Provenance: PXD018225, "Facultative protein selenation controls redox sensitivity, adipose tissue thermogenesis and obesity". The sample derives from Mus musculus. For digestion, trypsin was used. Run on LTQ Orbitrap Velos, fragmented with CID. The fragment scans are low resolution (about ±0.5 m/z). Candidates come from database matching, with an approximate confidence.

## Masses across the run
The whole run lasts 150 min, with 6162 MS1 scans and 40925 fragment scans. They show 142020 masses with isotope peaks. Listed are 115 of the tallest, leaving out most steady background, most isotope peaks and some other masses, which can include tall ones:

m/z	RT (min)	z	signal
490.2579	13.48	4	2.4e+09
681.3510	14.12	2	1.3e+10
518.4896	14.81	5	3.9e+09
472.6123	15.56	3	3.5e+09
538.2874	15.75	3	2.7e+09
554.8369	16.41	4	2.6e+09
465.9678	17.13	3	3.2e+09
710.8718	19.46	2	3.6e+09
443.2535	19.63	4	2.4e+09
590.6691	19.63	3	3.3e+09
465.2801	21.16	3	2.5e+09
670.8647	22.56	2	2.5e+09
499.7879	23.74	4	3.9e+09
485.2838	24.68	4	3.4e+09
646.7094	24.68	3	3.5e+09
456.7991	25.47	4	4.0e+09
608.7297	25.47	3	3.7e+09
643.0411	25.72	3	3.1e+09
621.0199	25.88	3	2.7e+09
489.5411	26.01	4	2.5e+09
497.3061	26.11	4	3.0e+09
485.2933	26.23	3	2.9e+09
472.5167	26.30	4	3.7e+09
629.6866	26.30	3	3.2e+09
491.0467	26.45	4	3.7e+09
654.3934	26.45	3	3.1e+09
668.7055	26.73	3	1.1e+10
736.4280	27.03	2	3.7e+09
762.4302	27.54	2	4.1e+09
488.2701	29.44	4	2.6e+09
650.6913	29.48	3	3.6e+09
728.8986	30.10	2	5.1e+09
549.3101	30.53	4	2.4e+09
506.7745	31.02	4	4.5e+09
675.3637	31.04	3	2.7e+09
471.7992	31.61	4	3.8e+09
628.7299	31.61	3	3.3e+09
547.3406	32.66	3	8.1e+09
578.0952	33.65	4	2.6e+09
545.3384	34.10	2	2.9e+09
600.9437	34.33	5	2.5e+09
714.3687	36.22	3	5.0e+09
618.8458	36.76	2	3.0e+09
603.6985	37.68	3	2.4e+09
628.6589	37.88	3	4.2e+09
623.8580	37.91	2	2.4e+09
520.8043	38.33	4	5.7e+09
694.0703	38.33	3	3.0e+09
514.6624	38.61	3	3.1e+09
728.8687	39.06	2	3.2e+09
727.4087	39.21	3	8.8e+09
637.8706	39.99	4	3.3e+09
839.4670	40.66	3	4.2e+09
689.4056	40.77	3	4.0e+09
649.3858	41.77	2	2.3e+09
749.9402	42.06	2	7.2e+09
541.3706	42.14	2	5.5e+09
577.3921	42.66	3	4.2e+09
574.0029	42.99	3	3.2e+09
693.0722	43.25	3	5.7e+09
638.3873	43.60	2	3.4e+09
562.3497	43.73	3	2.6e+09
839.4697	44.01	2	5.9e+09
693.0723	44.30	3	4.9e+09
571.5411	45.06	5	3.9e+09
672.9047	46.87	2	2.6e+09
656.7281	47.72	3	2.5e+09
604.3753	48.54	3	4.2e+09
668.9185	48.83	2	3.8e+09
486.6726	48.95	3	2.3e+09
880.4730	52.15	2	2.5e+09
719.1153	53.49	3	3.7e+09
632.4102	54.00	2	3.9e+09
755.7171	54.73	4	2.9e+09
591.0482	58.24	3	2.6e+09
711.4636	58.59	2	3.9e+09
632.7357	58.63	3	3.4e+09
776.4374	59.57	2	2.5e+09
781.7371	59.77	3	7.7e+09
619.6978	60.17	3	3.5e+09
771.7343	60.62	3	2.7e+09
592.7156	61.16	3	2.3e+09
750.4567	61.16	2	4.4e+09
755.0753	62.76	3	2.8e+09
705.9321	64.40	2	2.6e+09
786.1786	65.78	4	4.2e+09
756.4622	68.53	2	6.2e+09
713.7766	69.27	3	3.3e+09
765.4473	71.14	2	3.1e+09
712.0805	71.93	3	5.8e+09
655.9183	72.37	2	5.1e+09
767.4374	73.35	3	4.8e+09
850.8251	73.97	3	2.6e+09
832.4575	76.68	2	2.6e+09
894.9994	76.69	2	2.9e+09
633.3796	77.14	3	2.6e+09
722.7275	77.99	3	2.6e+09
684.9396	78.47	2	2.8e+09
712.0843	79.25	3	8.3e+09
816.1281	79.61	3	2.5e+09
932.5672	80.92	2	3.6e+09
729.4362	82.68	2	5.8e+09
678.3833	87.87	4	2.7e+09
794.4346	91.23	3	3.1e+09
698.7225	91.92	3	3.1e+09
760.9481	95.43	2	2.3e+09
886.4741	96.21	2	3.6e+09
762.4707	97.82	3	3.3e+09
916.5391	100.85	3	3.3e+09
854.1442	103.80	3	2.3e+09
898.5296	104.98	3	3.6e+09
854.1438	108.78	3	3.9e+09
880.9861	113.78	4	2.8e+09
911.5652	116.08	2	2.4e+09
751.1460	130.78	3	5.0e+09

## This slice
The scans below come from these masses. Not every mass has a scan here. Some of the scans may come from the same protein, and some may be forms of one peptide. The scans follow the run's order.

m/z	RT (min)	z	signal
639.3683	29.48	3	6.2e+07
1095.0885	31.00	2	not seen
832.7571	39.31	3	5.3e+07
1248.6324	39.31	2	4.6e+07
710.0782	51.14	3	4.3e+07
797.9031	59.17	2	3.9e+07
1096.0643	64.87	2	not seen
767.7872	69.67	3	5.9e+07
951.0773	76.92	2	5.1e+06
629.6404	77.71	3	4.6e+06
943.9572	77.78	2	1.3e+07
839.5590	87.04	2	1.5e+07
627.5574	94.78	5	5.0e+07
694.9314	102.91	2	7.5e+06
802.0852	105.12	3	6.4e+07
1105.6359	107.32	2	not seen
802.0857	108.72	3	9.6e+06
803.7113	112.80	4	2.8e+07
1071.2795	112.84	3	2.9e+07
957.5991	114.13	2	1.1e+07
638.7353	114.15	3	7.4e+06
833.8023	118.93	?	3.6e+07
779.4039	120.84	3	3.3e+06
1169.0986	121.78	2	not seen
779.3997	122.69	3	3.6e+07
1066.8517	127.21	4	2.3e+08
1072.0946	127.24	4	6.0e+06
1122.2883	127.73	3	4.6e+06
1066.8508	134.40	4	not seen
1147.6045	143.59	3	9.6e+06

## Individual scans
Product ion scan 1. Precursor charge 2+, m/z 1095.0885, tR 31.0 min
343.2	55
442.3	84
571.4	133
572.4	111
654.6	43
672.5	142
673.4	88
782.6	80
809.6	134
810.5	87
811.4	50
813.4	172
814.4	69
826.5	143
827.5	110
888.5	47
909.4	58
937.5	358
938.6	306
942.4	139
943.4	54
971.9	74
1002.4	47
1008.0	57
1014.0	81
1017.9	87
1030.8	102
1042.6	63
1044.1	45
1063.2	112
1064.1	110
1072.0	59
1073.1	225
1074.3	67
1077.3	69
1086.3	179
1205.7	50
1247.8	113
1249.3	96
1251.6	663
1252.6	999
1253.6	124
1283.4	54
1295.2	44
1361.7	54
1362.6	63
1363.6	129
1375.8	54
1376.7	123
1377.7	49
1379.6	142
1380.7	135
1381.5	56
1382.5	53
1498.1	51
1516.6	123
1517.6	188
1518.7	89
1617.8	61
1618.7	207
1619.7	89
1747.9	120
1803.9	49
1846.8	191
Peak assignments:
343.2 b1
442.3 b2
571.4 b3
654.6 b4-18
672.5 b4
809.6 b5 or y14^2+
813.4 y7
814.4 y7 13C
909.4 a6
937.5 b6
942.4 y8
943.4 y8 13C
1251.6 y11
1361.7 y12-18
1362.6 y12-17
1375.8 b10
1379.6 y12
1380.7 y12 13C
1516.6 y13
1617.8 y14
Suggested sequence: (tmt)-IVETHQPIVETYYGPGR via the M+1 peak (tentative); (tmt)-IVETHQ(deam)PIVETYYGPGR (tentative)

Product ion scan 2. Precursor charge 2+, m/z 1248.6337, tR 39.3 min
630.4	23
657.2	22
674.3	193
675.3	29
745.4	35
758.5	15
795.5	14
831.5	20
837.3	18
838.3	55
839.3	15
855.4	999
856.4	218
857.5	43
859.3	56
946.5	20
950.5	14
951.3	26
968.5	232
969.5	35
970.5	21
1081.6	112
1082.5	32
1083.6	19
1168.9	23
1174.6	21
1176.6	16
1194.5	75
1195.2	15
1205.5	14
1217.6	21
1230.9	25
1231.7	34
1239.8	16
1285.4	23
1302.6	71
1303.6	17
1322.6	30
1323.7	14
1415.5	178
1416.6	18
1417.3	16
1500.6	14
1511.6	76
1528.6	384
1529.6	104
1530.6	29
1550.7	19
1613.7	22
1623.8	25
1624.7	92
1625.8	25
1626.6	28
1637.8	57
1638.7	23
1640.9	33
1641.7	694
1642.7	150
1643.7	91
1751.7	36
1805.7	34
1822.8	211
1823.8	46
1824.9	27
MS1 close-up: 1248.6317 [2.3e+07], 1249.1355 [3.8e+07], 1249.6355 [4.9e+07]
Peak assignments:
630.4 y5
657.2 b4-17
674.3 b4
675.3 b4 13C
745.4 b5
831.5 a6
838.3 y7-17
839.3 y7-17 13C
855.4 y7
856.4 y7 13C
859.3 b6
946.5 b7
951.3 y8-17
968.5 y8
1081.6 y9
1082.5 y9 13C
1174.6 b8
1194.5 y10
1285.4 b9-17
1302.6 b9
1303.6 b9 13C
1322.6 y11
1323.7 y11 13C
1415.5 b10
1416.6 b10 13C
1511.6 b11-17
1528.6 b11
1529.6 b11 13C
1613.7 a12
1623.8 b12-18
1624.7 b12-17
1625.8 b12-17 13C
1637.8 y13
1638.7 y13 13C
1641.7 b12
1642.7 b12 13C
1751.7 y14
1805.7 y15-17
1822.8 y15
1823.8 y15 13C
Suggested sequence: (tmt)-NTNDANSC(nem)QIIIPQNQVNR (confident)

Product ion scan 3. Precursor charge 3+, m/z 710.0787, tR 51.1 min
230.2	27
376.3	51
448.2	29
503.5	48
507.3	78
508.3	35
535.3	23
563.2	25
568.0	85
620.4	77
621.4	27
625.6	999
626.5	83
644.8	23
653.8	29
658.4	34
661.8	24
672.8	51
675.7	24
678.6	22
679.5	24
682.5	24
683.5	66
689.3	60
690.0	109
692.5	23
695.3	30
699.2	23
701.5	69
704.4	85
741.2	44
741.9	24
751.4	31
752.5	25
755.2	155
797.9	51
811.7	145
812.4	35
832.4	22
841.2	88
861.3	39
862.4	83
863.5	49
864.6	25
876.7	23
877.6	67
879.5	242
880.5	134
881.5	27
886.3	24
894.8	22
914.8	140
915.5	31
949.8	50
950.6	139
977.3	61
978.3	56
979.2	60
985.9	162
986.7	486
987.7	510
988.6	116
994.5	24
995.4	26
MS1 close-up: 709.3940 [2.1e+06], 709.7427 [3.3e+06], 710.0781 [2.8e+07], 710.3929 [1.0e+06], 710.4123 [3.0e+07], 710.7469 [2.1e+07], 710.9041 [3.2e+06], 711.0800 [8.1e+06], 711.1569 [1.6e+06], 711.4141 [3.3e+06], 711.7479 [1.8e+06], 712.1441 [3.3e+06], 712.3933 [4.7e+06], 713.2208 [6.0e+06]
Peak assignments:
448.2 b2
535.3 b3
568.0 b6^2+
620.4 y3
621.4 y3 13C
625.6 b7^2+
704.4 precursor-18^3+
741.2 y8^2+
751.4 y4
755.2 b9^2+
811.7 b10^2+
841.2 y10^2+
862.4 y5-17
863.5 y5-17 13C
879.5 y5
880.5 y5 13C
914.8 y11^2+
987.7 b5-18
988.6 b5-18 13C
994.5 y6
Suggested sequence: (tmt)-AFSLK(tmt)EDQMLMK(tmt) (confident)

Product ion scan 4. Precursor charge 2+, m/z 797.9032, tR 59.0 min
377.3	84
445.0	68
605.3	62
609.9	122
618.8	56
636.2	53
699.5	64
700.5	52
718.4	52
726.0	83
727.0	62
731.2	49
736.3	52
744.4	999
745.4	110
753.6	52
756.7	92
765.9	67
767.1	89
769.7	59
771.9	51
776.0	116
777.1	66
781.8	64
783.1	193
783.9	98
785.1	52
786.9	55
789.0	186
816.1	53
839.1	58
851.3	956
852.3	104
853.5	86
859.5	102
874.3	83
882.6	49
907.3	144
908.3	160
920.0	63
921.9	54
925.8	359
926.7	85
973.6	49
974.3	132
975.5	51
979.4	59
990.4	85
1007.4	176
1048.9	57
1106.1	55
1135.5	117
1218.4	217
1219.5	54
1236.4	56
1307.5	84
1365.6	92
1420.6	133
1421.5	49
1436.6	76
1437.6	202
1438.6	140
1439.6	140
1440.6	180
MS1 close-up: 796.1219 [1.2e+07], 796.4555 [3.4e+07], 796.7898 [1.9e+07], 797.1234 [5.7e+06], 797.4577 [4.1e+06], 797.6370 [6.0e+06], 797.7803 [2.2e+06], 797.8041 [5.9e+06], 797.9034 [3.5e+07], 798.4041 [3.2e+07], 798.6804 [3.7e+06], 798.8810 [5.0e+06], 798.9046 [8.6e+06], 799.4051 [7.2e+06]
Peak assignments:
377.3 b1
605.3 b2
609.9 y10^2+
718.4 b3-18
736.3 b3
744.4 y7
745.4 y7 13C
789.0 precursor-18^2+
851.3 b4
852.3 b4 13C
859.5 y8
908.3 b5
979.4 a6
990.4 y9
1007.4 b6
1135.5 b7
1218.4 y10
1236.4 b8
1307.5 b9
1420.6 b10
1421.5 b10 13C
Suggested sequence: (tmt)-FC(nem)MDGVQTALR (confident)

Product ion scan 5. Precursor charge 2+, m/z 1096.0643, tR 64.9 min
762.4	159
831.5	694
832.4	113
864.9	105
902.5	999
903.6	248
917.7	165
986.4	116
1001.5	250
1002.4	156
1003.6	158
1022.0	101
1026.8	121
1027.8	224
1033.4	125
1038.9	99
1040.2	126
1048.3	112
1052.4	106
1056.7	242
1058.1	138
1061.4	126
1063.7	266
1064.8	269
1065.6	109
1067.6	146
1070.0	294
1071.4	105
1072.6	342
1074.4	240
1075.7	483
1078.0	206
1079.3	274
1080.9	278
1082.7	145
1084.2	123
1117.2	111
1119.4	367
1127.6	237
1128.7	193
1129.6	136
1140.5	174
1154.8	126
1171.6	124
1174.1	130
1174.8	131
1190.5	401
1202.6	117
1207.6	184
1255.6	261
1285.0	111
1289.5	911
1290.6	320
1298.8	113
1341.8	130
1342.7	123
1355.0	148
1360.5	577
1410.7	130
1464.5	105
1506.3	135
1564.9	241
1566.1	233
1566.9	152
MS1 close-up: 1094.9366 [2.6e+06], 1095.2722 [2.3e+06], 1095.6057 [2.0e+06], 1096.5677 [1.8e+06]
Peak assignments:
831.5 y6
832.4 y6 13C
902.5 y7
903.6 y7 13C
1001.5 y8
1072.6 y9
1119.4 b10
1171.6 y10
1190.5 b11
1289.5 b12
1290.6 b12 13C
1360.5 b13
Suggested sequence: (ac)-SSNC(nem)TSTTAVAVAPLSASK(tmt) (fairly confident)

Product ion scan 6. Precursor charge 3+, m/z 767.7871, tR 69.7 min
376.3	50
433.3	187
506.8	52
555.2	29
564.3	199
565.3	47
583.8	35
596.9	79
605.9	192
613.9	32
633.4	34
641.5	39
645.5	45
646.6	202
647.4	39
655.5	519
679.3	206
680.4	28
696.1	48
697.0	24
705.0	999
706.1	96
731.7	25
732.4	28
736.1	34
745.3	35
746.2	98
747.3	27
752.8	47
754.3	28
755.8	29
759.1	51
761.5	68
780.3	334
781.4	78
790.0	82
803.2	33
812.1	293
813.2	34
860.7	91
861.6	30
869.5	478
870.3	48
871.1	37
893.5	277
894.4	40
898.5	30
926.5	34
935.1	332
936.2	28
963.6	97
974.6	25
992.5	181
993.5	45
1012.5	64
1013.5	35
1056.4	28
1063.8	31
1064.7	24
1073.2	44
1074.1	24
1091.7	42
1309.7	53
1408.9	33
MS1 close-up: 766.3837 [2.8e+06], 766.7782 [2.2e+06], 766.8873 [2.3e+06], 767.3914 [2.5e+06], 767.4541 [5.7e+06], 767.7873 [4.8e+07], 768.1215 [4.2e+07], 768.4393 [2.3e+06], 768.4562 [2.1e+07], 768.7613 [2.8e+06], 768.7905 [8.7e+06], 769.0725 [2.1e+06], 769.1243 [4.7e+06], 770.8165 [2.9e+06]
Peak assignments:
376.3 y1
433.3 y2
506.8 b7^2+
555.2 b8^2+
564.3 y3
565.3 y3 13C
605.9 b9^2+
645.5 y10^2+
646.6 b10-18^2+
655.5 b10^2+
679.3 y4
680.4 y4 13C
705.0 b11^2+
761.5 b12^2+
780.3 y5
812.1 b13^2+
860.7 b14-18^2+
869.5 b14^2+
893.5 y6
894.4 y6 13C
898.5 b6
935.1 b15^2+
963.6 b16^2+
992.5 y7
993.5 y7 13C
1012.5 b7
1013.5 b7 13C
1309.7 b10
1408.9 b11
Suggested sequence: (tmt)-IRVNSVNPTVVLTDMGK(tmt) (confident)

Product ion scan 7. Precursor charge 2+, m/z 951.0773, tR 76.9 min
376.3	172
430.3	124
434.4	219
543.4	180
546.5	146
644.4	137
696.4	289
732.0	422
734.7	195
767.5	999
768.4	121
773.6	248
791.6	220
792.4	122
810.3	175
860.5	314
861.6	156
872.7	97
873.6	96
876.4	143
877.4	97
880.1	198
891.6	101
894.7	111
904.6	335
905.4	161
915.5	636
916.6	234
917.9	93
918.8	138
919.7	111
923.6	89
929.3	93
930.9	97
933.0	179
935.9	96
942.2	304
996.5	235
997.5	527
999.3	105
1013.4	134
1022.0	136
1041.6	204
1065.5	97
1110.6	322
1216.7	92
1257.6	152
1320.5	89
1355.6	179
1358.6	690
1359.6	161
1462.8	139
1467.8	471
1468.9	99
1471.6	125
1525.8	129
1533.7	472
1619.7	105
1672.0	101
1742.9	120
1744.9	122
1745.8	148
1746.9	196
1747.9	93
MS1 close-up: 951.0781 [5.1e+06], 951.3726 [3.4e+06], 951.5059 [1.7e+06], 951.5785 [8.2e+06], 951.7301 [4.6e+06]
Peak assignments:
376.3 y1
434.4 b2
546.5 y3
644.4 b4
734.7 y11^2+
773.6 y5
791.6 b5
792.4 b5 13C
860.5 y6
861.6 y6 13C
904.6 b6
905.4 b6 13C
942.2 precursor-18^2+
997.5 y7
1041.6 b7
1110.6 y8
1257.6 y9
1355.6 b10
1467.8 y11
1468.9 y11 13C
1525.8 b12
Suggested sequence: (tmt)-GFPLFLHSNLGLK(tmt) (confident)

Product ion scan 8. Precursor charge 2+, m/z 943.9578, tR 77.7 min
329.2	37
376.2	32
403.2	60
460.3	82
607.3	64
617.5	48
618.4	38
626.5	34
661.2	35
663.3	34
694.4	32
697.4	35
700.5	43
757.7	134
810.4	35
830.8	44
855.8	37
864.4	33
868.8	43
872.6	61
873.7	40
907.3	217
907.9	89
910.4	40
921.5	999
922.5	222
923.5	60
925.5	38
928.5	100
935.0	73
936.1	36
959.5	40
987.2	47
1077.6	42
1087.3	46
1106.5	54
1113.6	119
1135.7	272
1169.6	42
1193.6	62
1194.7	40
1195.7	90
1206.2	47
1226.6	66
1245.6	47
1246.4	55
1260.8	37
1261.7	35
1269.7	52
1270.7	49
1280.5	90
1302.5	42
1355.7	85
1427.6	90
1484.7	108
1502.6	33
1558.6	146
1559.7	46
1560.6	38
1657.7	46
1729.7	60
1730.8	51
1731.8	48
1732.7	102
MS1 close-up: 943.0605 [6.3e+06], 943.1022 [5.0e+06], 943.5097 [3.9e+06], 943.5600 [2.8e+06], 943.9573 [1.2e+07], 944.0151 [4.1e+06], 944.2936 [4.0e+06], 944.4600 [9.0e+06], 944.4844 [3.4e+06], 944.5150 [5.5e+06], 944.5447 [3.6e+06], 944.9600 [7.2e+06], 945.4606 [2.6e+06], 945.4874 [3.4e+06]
Peak assignments:
329.2 b1
403.2 y2
460.3 b2
607.3 b3
661.2 y4
694.4 b4
910.4 b6-18
928.5 b6
935.0 precursor-18^2+
959.5 y7
1106.5 y8
1113.6 b8
1193.6 y9
1194.7 y9 13C
1226.6 b9
1280.5 y10
1355.7 b10
1427.6 y11
1484.7 b11
1558.6 y12
1559.7 y12 13C
Suggested sequence: (tmt)-VMFSSFGQIEEC(nem)R (confident)

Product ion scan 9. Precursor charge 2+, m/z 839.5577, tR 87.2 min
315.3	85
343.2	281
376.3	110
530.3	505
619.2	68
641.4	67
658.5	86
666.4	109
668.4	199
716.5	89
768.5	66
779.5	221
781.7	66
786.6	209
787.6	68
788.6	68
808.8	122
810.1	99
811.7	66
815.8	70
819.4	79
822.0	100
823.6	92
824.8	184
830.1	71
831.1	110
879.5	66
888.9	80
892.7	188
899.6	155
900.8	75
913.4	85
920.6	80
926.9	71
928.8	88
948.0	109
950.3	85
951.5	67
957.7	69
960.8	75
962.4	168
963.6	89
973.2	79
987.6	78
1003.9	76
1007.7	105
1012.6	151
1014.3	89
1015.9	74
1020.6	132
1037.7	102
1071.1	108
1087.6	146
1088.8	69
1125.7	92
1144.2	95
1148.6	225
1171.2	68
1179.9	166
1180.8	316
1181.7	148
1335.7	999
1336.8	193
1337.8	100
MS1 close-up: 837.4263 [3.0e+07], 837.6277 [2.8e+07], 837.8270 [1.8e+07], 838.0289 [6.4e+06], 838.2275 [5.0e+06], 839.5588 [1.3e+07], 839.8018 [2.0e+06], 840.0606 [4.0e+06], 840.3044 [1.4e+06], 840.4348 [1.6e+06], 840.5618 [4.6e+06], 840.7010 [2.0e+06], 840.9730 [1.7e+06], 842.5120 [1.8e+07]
Peak assignments:
315.3 a1
343.2 b1
376.3 y1
530.3 y3
641.4 y4-17
658.5 y4
666.4 b4
668.4 y10^2+
768.5 y5-18
779.5 b5
786.6 y5
787.6 y5 13C
892.7 b6
899.6 y6
1012.6 y7
1020.6 b7
1125.7 y8
1148.6 b8
1335.7 y10
1336.8 y10 13C
Suggested sequence: (tmt)-IPILLIQQPGK(tmt) (confident)

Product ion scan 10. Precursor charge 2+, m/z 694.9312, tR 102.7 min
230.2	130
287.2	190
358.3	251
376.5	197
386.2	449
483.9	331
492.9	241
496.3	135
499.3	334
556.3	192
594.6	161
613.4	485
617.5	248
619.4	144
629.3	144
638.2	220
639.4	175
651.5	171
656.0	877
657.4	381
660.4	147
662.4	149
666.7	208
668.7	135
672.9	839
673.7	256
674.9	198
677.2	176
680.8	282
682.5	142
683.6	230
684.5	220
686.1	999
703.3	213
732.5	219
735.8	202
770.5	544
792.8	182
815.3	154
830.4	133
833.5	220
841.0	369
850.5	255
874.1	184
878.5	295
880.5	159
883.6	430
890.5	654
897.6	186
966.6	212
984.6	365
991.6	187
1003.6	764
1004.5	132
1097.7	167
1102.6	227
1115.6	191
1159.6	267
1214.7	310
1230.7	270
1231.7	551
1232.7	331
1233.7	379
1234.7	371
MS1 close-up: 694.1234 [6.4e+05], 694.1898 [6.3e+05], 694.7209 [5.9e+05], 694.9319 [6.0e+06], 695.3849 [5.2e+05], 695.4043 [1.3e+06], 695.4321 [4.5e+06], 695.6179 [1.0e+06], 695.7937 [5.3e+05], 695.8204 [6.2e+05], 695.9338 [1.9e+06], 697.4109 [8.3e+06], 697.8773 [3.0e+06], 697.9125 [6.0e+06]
Peak assignments:
287.2 b1
358.3 a2
386.2 b2
499.3 b3
556.3 b4
619.4 y5
657.4 b5
686.1 precursor-18^2+
732.5 y6
770.5 b6
833.5 y7
883.6 b7
890.5 y8
966.6 b8-18
984.6 b8
1003.6 y9
1004.5 y9 13C
1097.7 b9-18
1102.6 y10
1115.6 b9
1214.7 b10
Suggested sequence: (tmt)-GVLGTILTMVR (confident)

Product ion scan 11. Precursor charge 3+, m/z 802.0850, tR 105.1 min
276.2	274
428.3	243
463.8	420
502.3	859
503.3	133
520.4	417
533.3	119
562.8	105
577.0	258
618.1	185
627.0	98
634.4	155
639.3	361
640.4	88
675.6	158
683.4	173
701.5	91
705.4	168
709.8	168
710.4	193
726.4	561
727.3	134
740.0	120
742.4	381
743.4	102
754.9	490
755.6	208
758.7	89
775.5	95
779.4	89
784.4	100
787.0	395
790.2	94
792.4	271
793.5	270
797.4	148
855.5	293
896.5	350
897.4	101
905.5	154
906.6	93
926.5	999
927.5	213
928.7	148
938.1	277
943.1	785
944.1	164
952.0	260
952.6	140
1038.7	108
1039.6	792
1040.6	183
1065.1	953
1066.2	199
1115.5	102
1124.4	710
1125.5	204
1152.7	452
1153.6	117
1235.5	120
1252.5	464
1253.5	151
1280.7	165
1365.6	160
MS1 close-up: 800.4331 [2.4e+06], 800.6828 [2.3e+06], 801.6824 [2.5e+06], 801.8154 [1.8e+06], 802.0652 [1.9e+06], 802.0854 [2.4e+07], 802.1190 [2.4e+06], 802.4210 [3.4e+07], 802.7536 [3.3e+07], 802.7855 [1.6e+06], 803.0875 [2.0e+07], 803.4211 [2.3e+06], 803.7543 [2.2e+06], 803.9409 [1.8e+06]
Peak assignments:
276.2 y2
463.8 b6^2+
502.3 y4
503.3 y4 13C
520.4 b7^2+
562.8 y9^2+
627.0 y10^2+
639.3 y5
640.4 y5 13C
683.4 y11^2+
726.4 y6
727.3 y6 13C
740.0 y12^2+
742.4 b4
743.4 b4 13C
754.9 b10^2+
775.5 y13^2+
779.4 y7-18
797.4 y7
855.5 b5
896.5 y8
897.4 y8 13C
926.5 b6
927.5 b6 13C
943.1 b14-18^2+
952.0 b14^2+
1038.7 y17^2+
1039.6 b7
1040.6 b7 13C
1065.1 b16^2+
1115.5 b17^2+
1124.4 y9
1125.5 y9 13C
1152.7 b8
1153.6 b8 13C
1252.5 y10
1253.5 y10 13C
1280.7 b9
1365.6 y11
Suggested sequence: (tmt)-VC(nem)NALALLQC(nem)VASHPETR (confident)

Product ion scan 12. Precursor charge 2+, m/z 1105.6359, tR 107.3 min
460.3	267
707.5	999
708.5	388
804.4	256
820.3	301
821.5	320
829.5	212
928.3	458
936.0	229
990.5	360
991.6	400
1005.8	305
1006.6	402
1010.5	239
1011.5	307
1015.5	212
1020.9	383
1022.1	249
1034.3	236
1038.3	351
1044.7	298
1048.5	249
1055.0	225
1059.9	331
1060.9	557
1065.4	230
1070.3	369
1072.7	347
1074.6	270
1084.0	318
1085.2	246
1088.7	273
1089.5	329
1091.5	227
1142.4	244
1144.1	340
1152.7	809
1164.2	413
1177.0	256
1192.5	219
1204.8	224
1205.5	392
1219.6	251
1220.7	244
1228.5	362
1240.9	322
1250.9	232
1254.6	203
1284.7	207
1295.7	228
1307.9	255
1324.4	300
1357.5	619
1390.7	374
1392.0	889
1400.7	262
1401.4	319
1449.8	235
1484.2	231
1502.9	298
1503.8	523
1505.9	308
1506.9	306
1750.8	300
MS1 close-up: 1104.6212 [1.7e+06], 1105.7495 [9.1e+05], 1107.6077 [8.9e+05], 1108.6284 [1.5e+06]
Peak assignments:
460.3 b2
707.5 y4
708.5 y4 13C
820.3 y5
990.5 b7
1005.8 y7
1088.7 y8-18
1204.8 b9
1219.6 y9
1220.7 y9 13C
1502.9 b12
1505.9 y12
1506.9 y12 13C
Suggested sequence: (tmt)-MVMLGTQLTGQLPFSK(tmt) via the M+1 peak (tentative); (tmt)-MVMLGTQLTGQ(deam)LPFSK(tmt) (doubtful); (tmt)-MVMLGTQ(deam)LTGQLPFSK(tmt) (doubtful)

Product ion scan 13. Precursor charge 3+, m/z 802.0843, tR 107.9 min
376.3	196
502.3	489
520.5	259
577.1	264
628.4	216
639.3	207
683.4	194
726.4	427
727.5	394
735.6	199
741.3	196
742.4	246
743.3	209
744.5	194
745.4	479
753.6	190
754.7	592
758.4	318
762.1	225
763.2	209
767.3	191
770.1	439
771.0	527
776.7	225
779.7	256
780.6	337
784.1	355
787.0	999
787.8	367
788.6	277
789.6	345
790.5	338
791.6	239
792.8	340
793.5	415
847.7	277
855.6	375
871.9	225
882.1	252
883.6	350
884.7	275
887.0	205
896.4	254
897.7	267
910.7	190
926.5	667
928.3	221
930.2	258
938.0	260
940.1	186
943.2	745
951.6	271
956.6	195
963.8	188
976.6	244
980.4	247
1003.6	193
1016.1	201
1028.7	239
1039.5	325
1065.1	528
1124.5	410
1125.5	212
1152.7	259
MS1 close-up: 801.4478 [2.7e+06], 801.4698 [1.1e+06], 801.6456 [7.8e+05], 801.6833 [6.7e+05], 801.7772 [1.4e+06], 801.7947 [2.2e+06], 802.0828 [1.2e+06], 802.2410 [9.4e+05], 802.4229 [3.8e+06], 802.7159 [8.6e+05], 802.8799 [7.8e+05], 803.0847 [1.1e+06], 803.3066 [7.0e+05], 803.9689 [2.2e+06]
The same precursor as scan 11, but 3 min later. Shared peaks include that scan's b10^2+, b16^2+, y4, y5, y6, y8, y9 and y11^2+.
Peak assignments:
502.3 y4
639.3 y5
683.4 y11^2+
726.4 y6
742.4 b4
754.7 b10^2+
855.6 b5
883.6 b13^2+
896.4 y8
926.5 b6
1039.5 b7
1065.1 b16^2+
1124.5 y9
1125.5 y9 13C
1152.7 b8
Suggested sequence: (tmt)-VC(nem)NALALLQC(nem)VASHPETR (confident)

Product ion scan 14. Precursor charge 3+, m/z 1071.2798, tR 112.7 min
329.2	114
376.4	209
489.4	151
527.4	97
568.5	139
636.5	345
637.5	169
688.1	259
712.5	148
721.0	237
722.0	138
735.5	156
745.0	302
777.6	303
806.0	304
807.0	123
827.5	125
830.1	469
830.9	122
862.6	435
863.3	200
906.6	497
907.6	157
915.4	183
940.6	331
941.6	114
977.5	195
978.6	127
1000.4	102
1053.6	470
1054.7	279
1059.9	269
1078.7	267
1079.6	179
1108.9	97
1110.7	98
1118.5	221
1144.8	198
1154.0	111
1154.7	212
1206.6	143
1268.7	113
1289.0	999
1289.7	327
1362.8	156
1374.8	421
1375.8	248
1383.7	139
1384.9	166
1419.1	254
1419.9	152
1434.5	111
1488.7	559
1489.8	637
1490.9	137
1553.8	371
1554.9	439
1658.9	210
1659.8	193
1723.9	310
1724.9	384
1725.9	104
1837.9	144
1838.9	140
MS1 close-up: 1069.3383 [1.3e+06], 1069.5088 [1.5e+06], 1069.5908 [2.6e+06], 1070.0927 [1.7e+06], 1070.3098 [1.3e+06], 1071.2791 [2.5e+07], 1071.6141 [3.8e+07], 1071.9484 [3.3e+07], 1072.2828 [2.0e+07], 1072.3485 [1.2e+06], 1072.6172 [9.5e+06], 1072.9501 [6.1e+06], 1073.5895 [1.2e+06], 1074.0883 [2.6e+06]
Peak assignments:
329.2 b1
376.4 y1
489.4 y2
527.4 b9^2+
568.5 b4
636.5 y3
637.5 y3 13C
688.1 y11^2+
721.0 b13^2+
735.5 y4
745.0 y12^2+
777.6 b14^2+
806.0 b15^2+
827.5 b7
830.1 y14^2+
862.6 b16^2+
906.6 y6
907.6 y6 13C
915.4 y16^2+
940.6 b8
941.6 b8 13C
977.5 y7
978.6 y7 13C
1053.6 b9
1054.7 b9 13C
1078.7 y8
1079.6 y8 13C
1118.5 b21^2+
1144.8 b22-18^2+
1154.0 b22^2+
1154.7 b10
1206.6 y9
1268.7 b11
1289.0 b25^2+
1374.8 y11
1375.8 y11 13C
1383.7 b12
1384.9 y26-18^2+
1419.1 b27^2+
1488.7 y12
1489.8 y12 13C
1553.8 b14
1554.9 b14 13C
1658.9 y14
1659.8 y14 13C
1723.9 b16
1724.9 b16 13C
1837.9 b17
1838.9 b17 13C
Suggested sequence: (tmt)-VPAATSAIITNDGIGINPAQTAGNVFLK(tmt) (confident)

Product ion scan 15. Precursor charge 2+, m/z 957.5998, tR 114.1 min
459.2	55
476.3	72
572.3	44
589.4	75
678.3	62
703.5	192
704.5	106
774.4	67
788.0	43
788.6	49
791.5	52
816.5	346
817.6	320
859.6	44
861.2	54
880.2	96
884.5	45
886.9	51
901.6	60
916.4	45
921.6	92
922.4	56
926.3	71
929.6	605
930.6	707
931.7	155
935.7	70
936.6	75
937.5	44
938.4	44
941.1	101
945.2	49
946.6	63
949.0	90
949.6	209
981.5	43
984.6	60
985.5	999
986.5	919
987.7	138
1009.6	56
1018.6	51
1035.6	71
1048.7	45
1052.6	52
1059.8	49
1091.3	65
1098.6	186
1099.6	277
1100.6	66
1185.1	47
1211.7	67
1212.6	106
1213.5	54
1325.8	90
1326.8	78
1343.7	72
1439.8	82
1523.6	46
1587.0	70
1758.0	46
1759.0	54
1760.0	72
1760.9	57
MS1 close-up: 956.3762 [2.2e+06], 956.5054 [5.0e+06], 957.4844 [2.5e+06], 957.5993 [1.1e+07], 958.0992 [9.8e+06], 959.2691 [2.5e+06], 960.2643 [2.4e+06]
Peak assignments:
476.3 b2
589.4 b3
678.3 y4
703.5 b4
704.5 b4 13C
774.4 y5-17
788.6 a5
791.5 y5
816.5 b5
901.6 a6
929.6 b6
985.5 y7
1009.6 b7-17
1098.6 y8
1211.7 y9
1325.8 y10
1326.8 y10 13C
Suggested sequence: (tmt)-VFLNILPPLTNSK(tmt) (confident)

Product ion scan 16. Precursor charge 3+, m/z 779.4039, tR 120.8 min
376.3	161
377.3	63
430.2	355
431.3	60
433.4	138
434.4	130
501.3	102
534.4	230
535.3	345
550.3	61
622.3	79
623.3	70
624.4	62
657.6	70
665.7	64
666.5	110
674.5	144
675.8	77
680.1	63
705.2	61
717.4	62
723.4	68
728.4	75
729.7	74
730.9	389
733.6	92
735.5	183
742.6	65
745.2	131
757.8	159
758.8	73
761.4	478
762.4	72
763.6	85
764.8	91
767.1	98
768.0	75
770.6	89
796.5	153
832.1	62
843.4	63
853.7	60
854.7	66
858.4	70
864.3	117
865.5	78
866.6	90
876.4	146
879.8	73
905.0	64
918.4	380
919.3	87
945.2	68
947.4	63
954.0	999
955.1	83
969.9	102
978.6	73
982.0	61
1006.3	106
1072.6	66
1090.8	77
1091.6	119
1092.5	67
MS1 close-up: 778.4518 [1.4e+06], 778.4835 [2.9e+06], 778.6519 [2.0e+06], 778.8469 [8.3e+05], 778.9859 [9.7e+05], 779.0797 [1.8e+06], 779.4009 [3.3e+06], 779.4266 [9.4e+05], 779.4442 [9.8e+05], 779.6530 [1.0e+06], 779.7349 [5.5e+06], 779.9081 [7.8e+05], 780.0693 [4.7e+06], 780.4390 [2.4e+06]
Peak assignments:
430.2 y4
431.3 y4 13C
501.3 y5
674.5 b10^2+
680.1 y12^2+
730.9 b11^2+
745.2 y7
761.4 y13^2+
858.4 y8-18
876.4 y8
918.4 b14^2+
954.0 b15^2+
978.6 b7
1091.6 b8
1092.5 b8 13C
Suggested sequence: (tmt)-LDQAASYLQQLMDEAPSAR (confident)

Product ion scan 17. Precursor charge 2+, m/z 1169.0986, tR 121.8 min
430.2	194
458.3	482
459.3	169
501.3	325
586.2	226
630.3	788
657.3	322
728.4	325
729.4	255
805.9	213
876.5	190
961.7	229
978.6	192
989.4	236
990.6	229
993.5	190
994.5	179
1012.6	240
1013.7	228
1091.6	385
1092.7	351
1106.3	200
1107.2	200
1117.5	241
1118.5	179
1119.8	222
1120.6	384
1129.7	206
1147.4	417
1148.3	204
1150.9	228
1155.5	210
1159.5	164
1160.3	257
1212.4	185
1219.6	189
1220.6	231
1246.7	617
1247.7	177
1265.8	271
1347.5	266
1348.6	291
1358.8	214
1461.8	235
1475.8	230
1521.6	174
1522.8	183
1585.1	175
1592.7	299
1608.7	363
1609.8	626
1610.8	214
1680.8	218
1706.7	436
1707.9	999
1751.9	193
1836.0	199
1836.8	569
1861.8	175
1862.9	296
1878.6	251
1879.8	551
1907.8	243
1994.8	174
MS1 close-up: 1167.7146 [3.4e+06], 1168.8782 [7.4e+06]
Compared with scan 16, the neutral mass is about 0.99 Da heavier. The peaks in common include scan 16's b7, b8, y4 and y5.
Peak assignments:
430.2 y4
458.3 b2
459.3 b2 13C
501.3 y5
586.2 b3
630.3 y6
657.3 b4
728.4 b5
876.5 y8 or y16^2+
978.6 b7
989.4 y9
1091.6 b8
1117.5 y10
1118.5 y10 13C
1160.3 precursor-18^2+
1220.6 b9
1246.7 y11
1247.7 y11 13C
1348.6 b10
1461.8 b11
1522.8 y13
1592.7 b12 or y14-17
1609.8 y14
1610.8 y14 13C
1680.8 y15
1707.9 b13
1751.9 y16
1836.8 b14
1861.8 y17-18
1862.9 y17-17
1879.8 y17
1907.8 b15
1994.8 y18
Suggested sequence: (tmt)-LDQAASYLQ(deam)QLMDEAPSAR (tentative); (tmt)-LDQAASYLQQ(deam)LMDEAPSAR (doubtful)

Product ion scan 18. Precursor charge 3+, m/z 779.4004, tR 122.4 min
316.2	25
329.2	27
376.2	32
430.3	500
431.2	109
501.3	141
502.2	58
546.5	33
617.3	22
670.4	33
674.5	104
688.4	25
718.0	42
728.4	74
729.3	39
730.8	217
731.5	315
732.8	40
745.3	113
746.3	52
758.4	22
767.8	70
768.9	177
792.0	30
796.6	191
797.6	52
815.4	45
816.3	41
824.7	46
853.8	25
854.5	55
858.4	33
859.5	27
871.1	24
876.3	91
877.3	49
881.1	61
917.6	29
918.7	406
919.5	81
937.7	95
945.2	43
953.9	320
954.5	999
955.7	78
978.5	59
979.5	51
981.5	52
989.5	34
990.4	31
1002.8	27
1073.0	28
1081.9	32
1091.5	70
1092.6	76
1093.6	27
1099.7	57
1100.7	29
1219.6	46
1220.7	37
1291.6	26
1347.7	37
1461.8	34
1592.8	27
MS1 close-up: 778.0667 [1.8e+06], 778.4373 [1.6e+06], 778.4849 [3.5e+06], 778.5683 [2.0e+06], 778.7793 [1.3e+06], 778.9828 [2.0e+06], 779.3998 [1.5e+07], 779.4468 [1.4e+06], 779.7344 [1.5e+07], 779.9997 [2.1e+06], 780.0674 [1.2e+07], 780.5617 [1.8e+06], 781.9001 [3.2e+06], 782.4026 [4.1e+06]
Same precursor as scan 16, but 2 min later. Recurring here: scan 16's b10^2+, b11^2+, b14^2+, b15^2+, y4, y5, y7 and y8.
Peak assignments:
430.3 y4
431.2 y4 13C
501.3 y5
502.2 y5 13C
674.5 b10^2+
728.4 b5
729.3 b5 13C
730.8 b11^2+
745.3 y7
746.3 y7 13C
796.6 b12^2+
815.4 b6
853.8 b13^2+
858.4 y8-18
876.3 y8
877.3 y8 13C
918.7 b14^2+
953.9 b15^2+
978.5 b7
989.5 y9
1091.5 b8
1219.6 b9
1220.7 b9 13C
1347.7 b10
Suggested sequence: (tmt)-LDQAASYLQQLMDEAPSAR (confident)

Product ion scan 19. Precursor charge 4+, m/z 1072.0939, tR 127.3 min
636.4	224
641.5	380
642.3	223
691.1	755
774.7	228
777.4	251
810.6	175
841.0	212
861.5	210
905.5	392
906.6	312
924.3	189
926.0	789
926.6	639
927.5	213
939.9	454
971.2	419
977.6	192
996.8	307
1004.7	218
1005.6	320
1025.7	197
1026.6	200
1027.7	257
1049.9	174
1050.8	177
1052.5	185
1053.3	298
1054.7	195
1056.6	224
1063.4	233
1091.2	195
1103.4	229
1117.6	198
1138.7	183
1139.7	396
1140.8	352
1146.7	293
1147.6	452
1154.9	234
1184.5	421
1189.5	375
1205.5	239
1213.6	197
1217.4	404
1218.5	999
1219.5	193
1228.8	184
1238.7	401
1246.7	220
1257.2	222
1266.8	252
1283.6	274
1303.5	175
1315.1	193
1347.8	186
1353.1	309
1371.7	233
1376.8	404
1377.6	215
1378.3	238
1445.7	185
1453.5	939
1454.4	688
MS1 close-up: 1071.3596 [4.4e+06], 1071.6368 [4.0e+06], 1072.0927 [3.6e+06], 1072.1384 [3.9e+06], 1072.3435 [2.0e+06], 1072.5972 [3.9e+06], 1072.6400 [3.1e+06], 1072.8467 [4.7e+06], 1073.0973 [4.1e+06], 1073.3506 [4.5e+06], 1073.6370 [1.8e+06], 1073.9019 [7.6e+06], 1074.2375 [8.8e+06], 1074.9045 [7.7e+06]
Peak assignments: nothing assigned
Suggested sequence: no reliable match

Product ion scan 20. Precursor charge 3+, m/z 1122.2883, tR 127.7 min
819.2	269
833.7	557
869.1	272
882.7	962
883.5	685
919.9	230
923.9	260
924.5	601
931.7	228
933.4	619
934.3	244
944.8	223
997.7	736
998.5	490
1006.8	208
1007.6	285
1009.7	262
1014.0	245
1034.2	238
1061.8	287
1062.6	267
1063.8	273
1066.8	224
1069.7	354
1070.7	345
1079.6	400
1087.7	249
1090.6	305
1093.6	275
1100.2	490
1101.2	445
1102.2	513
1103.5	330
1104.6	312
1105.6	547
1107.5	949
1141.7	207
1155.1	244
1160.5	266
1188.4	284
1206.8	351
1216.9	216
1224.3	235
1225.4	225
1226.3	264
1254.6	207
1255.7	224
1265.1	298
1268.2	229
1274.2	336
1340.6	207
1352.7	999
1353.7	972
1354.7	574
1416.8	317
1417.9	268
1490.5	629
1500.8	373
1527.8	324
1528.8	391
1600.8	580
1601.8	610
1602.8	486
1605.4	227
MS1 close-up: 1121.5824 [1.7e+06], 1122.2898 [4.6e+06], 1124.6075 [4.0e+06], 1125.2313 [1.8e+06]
Peak assignments: nothing assigned
Suggested sequence: no peptide assigned

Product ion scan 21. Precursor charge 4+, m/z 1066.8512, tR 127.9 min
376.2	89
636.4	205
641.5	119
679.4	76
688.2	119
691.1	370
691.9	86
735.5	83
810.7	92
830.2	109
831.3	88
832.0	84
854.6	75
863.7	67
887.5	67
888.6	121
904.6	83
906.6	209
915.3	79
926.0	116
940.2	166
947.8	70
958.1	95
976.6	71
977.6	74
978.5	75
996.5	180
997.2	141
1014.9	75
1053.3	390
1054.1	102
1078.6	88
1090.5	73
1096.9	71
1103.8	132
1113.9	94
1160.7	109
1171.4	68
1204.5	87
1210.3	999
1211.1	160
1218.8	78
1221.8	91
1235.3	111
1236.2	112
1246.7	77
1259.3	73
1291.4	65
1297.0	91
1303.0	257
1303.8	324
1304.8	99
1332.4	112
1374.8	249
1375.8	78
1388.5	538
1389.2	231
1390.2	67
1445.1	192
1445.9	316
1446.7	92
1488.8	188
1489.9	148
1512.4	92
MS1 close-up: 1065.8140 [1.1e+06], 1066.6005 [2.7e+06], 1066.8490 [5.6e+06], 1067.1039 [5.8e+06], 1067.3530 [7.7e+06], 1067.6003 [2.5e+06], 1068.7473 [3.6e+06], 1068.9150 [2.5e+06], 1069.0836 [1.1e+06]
Peak assignments:
376.2 y1
636.4 y3
641.5 b7^2+
688.2 y11^2+
691.1 b8^2+
735.5 y4
810.7 b11^2+
830.2 y14^2+
888.6 y6-18
904.6 b13^2+
906.6 y6
915.3 y16^2+
940.2 b14^2+
977.6 y7
996.5 b15^2+
1053.3 b16^2+
1078.6 y8
1103.8 b17^2+
1160.7 b18^2+
1246.7 b20^2+
1374.8 y11
1375.8 y11 13C
1388.5 b23^2+
1445.1 b24^2+
1488.8 y12
1489.9 y12 13C
Suggested sequence: (tmt)-FAAEEFK(tmt)VPAATSAIITNDGIGINPAQTAGNVFLK(tmt) via the M+1 peak (leaning)

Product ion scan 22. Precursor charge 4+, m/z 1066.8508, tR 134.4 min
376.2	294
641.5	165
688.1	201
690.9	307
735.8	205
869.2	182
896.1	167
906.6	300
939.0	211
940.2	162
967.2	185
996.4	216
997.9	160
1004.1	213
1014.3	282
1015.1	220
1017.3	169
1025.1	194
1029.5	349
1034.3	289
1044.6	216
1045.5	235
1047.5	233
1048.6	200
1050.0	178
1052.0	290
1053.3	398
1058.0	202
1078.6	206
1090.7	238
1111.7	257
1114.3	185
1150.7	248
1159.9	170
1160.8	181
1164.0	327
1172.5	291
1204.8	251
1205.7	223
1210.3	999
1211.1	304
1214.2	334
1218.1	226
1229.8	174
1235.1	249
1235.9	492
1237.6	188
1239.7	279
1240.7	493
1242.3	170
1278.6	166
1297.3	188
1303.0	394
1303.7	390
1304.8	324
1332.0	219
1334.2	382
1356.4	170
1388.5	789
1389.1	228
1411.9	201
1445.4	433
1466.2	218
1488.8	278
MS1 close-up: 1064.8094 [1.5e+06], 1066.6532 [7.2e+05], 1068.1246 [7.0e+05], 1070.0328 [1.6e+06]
Peak assignments:
376.2 y1
641.5 b7^2+
688.1 y11^2+
690.9 b8^2+
906.6 y6
940.2 b14^2+
1029.5 y18^2+
1053.3 b16^2+
1078.6 y8
1114.3 y29^3+
1160.8 b18^2+
1218.1 b19^2+
1303.0 b21^2+
1332.0 b22^2+
1388.5 b23^2+
1445.4 b24^2+
1488.8 y12
Suggested sequence: (tmt)-FAAEEFK(tmt)VPAATSAIITNDGIGINPAQTAGNVFLK(tmt) via the M+1 peak (fairly confident)

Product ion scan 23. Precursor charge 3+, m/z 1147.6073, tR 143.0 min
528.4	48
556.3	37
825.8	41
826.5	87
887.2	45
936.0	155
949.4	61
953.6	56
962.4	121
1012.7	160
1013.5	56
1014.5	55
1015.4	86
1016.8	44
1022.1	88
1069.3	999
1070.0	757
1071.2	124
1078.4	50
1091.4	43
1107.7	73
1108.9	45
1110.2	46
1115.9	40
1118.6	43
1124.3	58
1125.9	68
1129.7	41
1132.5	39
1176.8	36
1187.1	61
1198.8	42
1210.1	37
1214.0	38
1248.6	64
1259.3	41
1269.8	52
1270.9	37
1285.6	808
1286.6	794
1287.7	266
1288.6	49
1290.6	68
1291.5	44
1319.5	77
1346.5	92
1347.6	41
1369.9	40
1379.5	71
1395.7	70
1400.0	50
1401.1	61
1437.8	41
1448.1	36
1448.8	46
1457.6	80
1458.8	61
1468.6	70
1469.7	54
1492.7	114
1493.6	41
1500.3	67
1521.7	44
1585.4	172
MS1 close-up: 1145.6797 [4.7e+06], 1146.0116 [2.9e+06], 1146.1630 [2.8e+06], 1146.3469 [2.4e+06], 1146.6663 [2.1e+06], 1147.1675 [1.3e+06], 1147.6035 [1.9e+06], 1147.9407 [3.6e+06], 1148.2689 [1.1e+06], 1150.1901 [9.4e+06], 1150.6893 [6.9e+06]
Peak assignments:
528.4 y5
936.0 y18^2+ or b15^2+
962.4 b16-18^2+
1022.1 b17^2+
1070.0 b18-18^2+
1285.6 y12
1286.6 y12 13C
1457.6 b25^2+
1492.7 b26^2+
1585.4 b28^2+
Suggested sequence: (tmt)-MN(deam)EPLASYLGYTVNSATIPGDVLYIAGQPR (doubtful); (tmt)-MNEPLASYLGYTVNSATIPGDVLYIAGQPR via the M+1 peak (doubtful); (tmt)-MNEPLASYLGYTVN(deam)SATIPGDVLYIAGQPR (doubtful)

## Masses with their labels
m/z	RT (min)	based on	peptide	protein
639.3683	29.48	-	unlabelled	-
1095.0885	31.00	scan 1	(tmt)-IVETHQPIVETYYGPGR via the M+1 peak (uncertain)	Cog4
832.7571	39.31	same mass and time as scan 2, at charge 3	(tmt)-NTNDANSC(nem)QIIIPQNQVNR	Gdi1 (or a close relative)
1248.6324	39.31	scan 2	(tmt)-NTNDANSC(nem)QIIIPQNQVNR	Gdi1 (or a close relative)
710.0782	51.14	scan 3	(tmt)-AFSLK(tmt)EDQMLMK(tmt)	Igtp
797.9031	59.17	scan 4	(tmt)-FC(nem)MDGVQTALR	Cog4
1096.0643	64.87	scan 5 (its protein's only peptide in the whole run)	(ac)-SSNC(nem)TSTTAVAVAPLSASK(tmt)	Pip4k2b (rests on one peptide)
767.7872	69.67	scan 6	(tmt)-IRVNSVNPTVVLTDMGK(tmt)	Cbr2
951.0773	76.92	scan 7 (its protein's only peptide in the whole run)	(tmt)-GFPLFLHSNLGLK(tmt)	Ndst1 (rests on one peptide)
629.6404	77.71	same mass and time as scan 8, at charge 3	(tmt)-VMFSSFGQIEEC(nem)R	Celf1
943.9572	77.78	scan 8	(tmt)-VMFSSFGQIEEC(nem)R	Celf1
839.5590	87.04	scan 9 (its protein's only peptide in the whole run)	(tmt)-IPILLIQQPGK(tmt)	Pop1 (rests on one peptide)
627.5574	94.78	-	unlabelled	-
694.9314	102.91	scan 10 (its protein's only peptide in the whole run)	(tmt)-GVLGTILTMVR	Ucp3 (or a close relative) (rests on one peptide)
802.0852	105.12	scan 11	(tmt)-VC(nem)NALALLQC(nem)VASHPETR	Cnot9
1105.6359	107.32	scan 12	(tmt)-MVMLGTQLTGQLPFSK(tmt) via the M+1 peak (only a guess)	Vars2, if the peptide is right
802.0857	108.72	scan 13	(tmt)-VC(nem)NALALLQC(nem)VASHPETR	Cnot9
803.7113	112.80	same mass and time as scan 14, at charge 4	(tmt)-VPAATSAIITNDGIGINPAQTAGNVFLK(tmt)	Ufm1
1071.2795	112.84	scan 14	(tmt)-VPAATSAIITNDGIGINPAQTAGNVFLK(tmt)	Ufm1
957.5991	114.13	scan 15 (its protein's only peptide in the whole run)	(tmt)-VFLNILPPLTNSK(tmt)	Gtpbp2 (rests on one peptide)
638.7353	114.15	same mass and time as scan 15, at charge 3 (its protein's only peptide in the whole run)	(tmt)-VFLNILPPLTNSK(tmt)	Gtpbp2 (rests on one peptide)
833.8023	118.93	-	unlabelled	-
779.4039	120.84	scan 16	(tmt)-LDQAASYLQQLMDEAPSAR	Vars2
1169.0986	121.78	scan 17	(tmt)-LDQAASYLQ(deam)QLMDEAPSAR (uncertain)	Vars2
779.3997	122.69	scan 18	(tmt)-LDQAASYLQQLMDEAPSAR	Vars2
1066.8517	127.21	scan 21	(tmt)-FAAEEFK(tmt)VPAATSAIITNDGIGINPAQTAGNVFLK(tmt) via the M+1 peak (uncertain)	Ufm1, if the peptide is right
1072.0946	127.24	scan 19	unlabelled	-
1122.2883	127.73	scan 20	unlabelled	-
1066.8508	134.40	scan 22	(tmt)-FAAEEFK(tmt)VPAATSAIITNDGIGINPAQTAGNVFLK(tmt) via the M+1 peak	Ufm1
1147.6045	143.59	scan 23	(tmt)-MN(deam)EPLASYLGYTVNSATIPGDVLYIAGQPR (only a guess)	Itga1, if the peptide is right

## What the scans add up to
- Scans 1 and 4: 2 peptides of Conserved oligomeric Golgi complex subunit 4 (Cog4, Q8R1U1). These scans cover residues 137-147 and 282-298 of its 785 residues.
- Scans 14 and 22: 2 peptides of Ubiquitin-fold modifier 1 (Ufm1, P61961). These scans cover residues 35-69 of its 85 residues. Scan 21 may belong here too.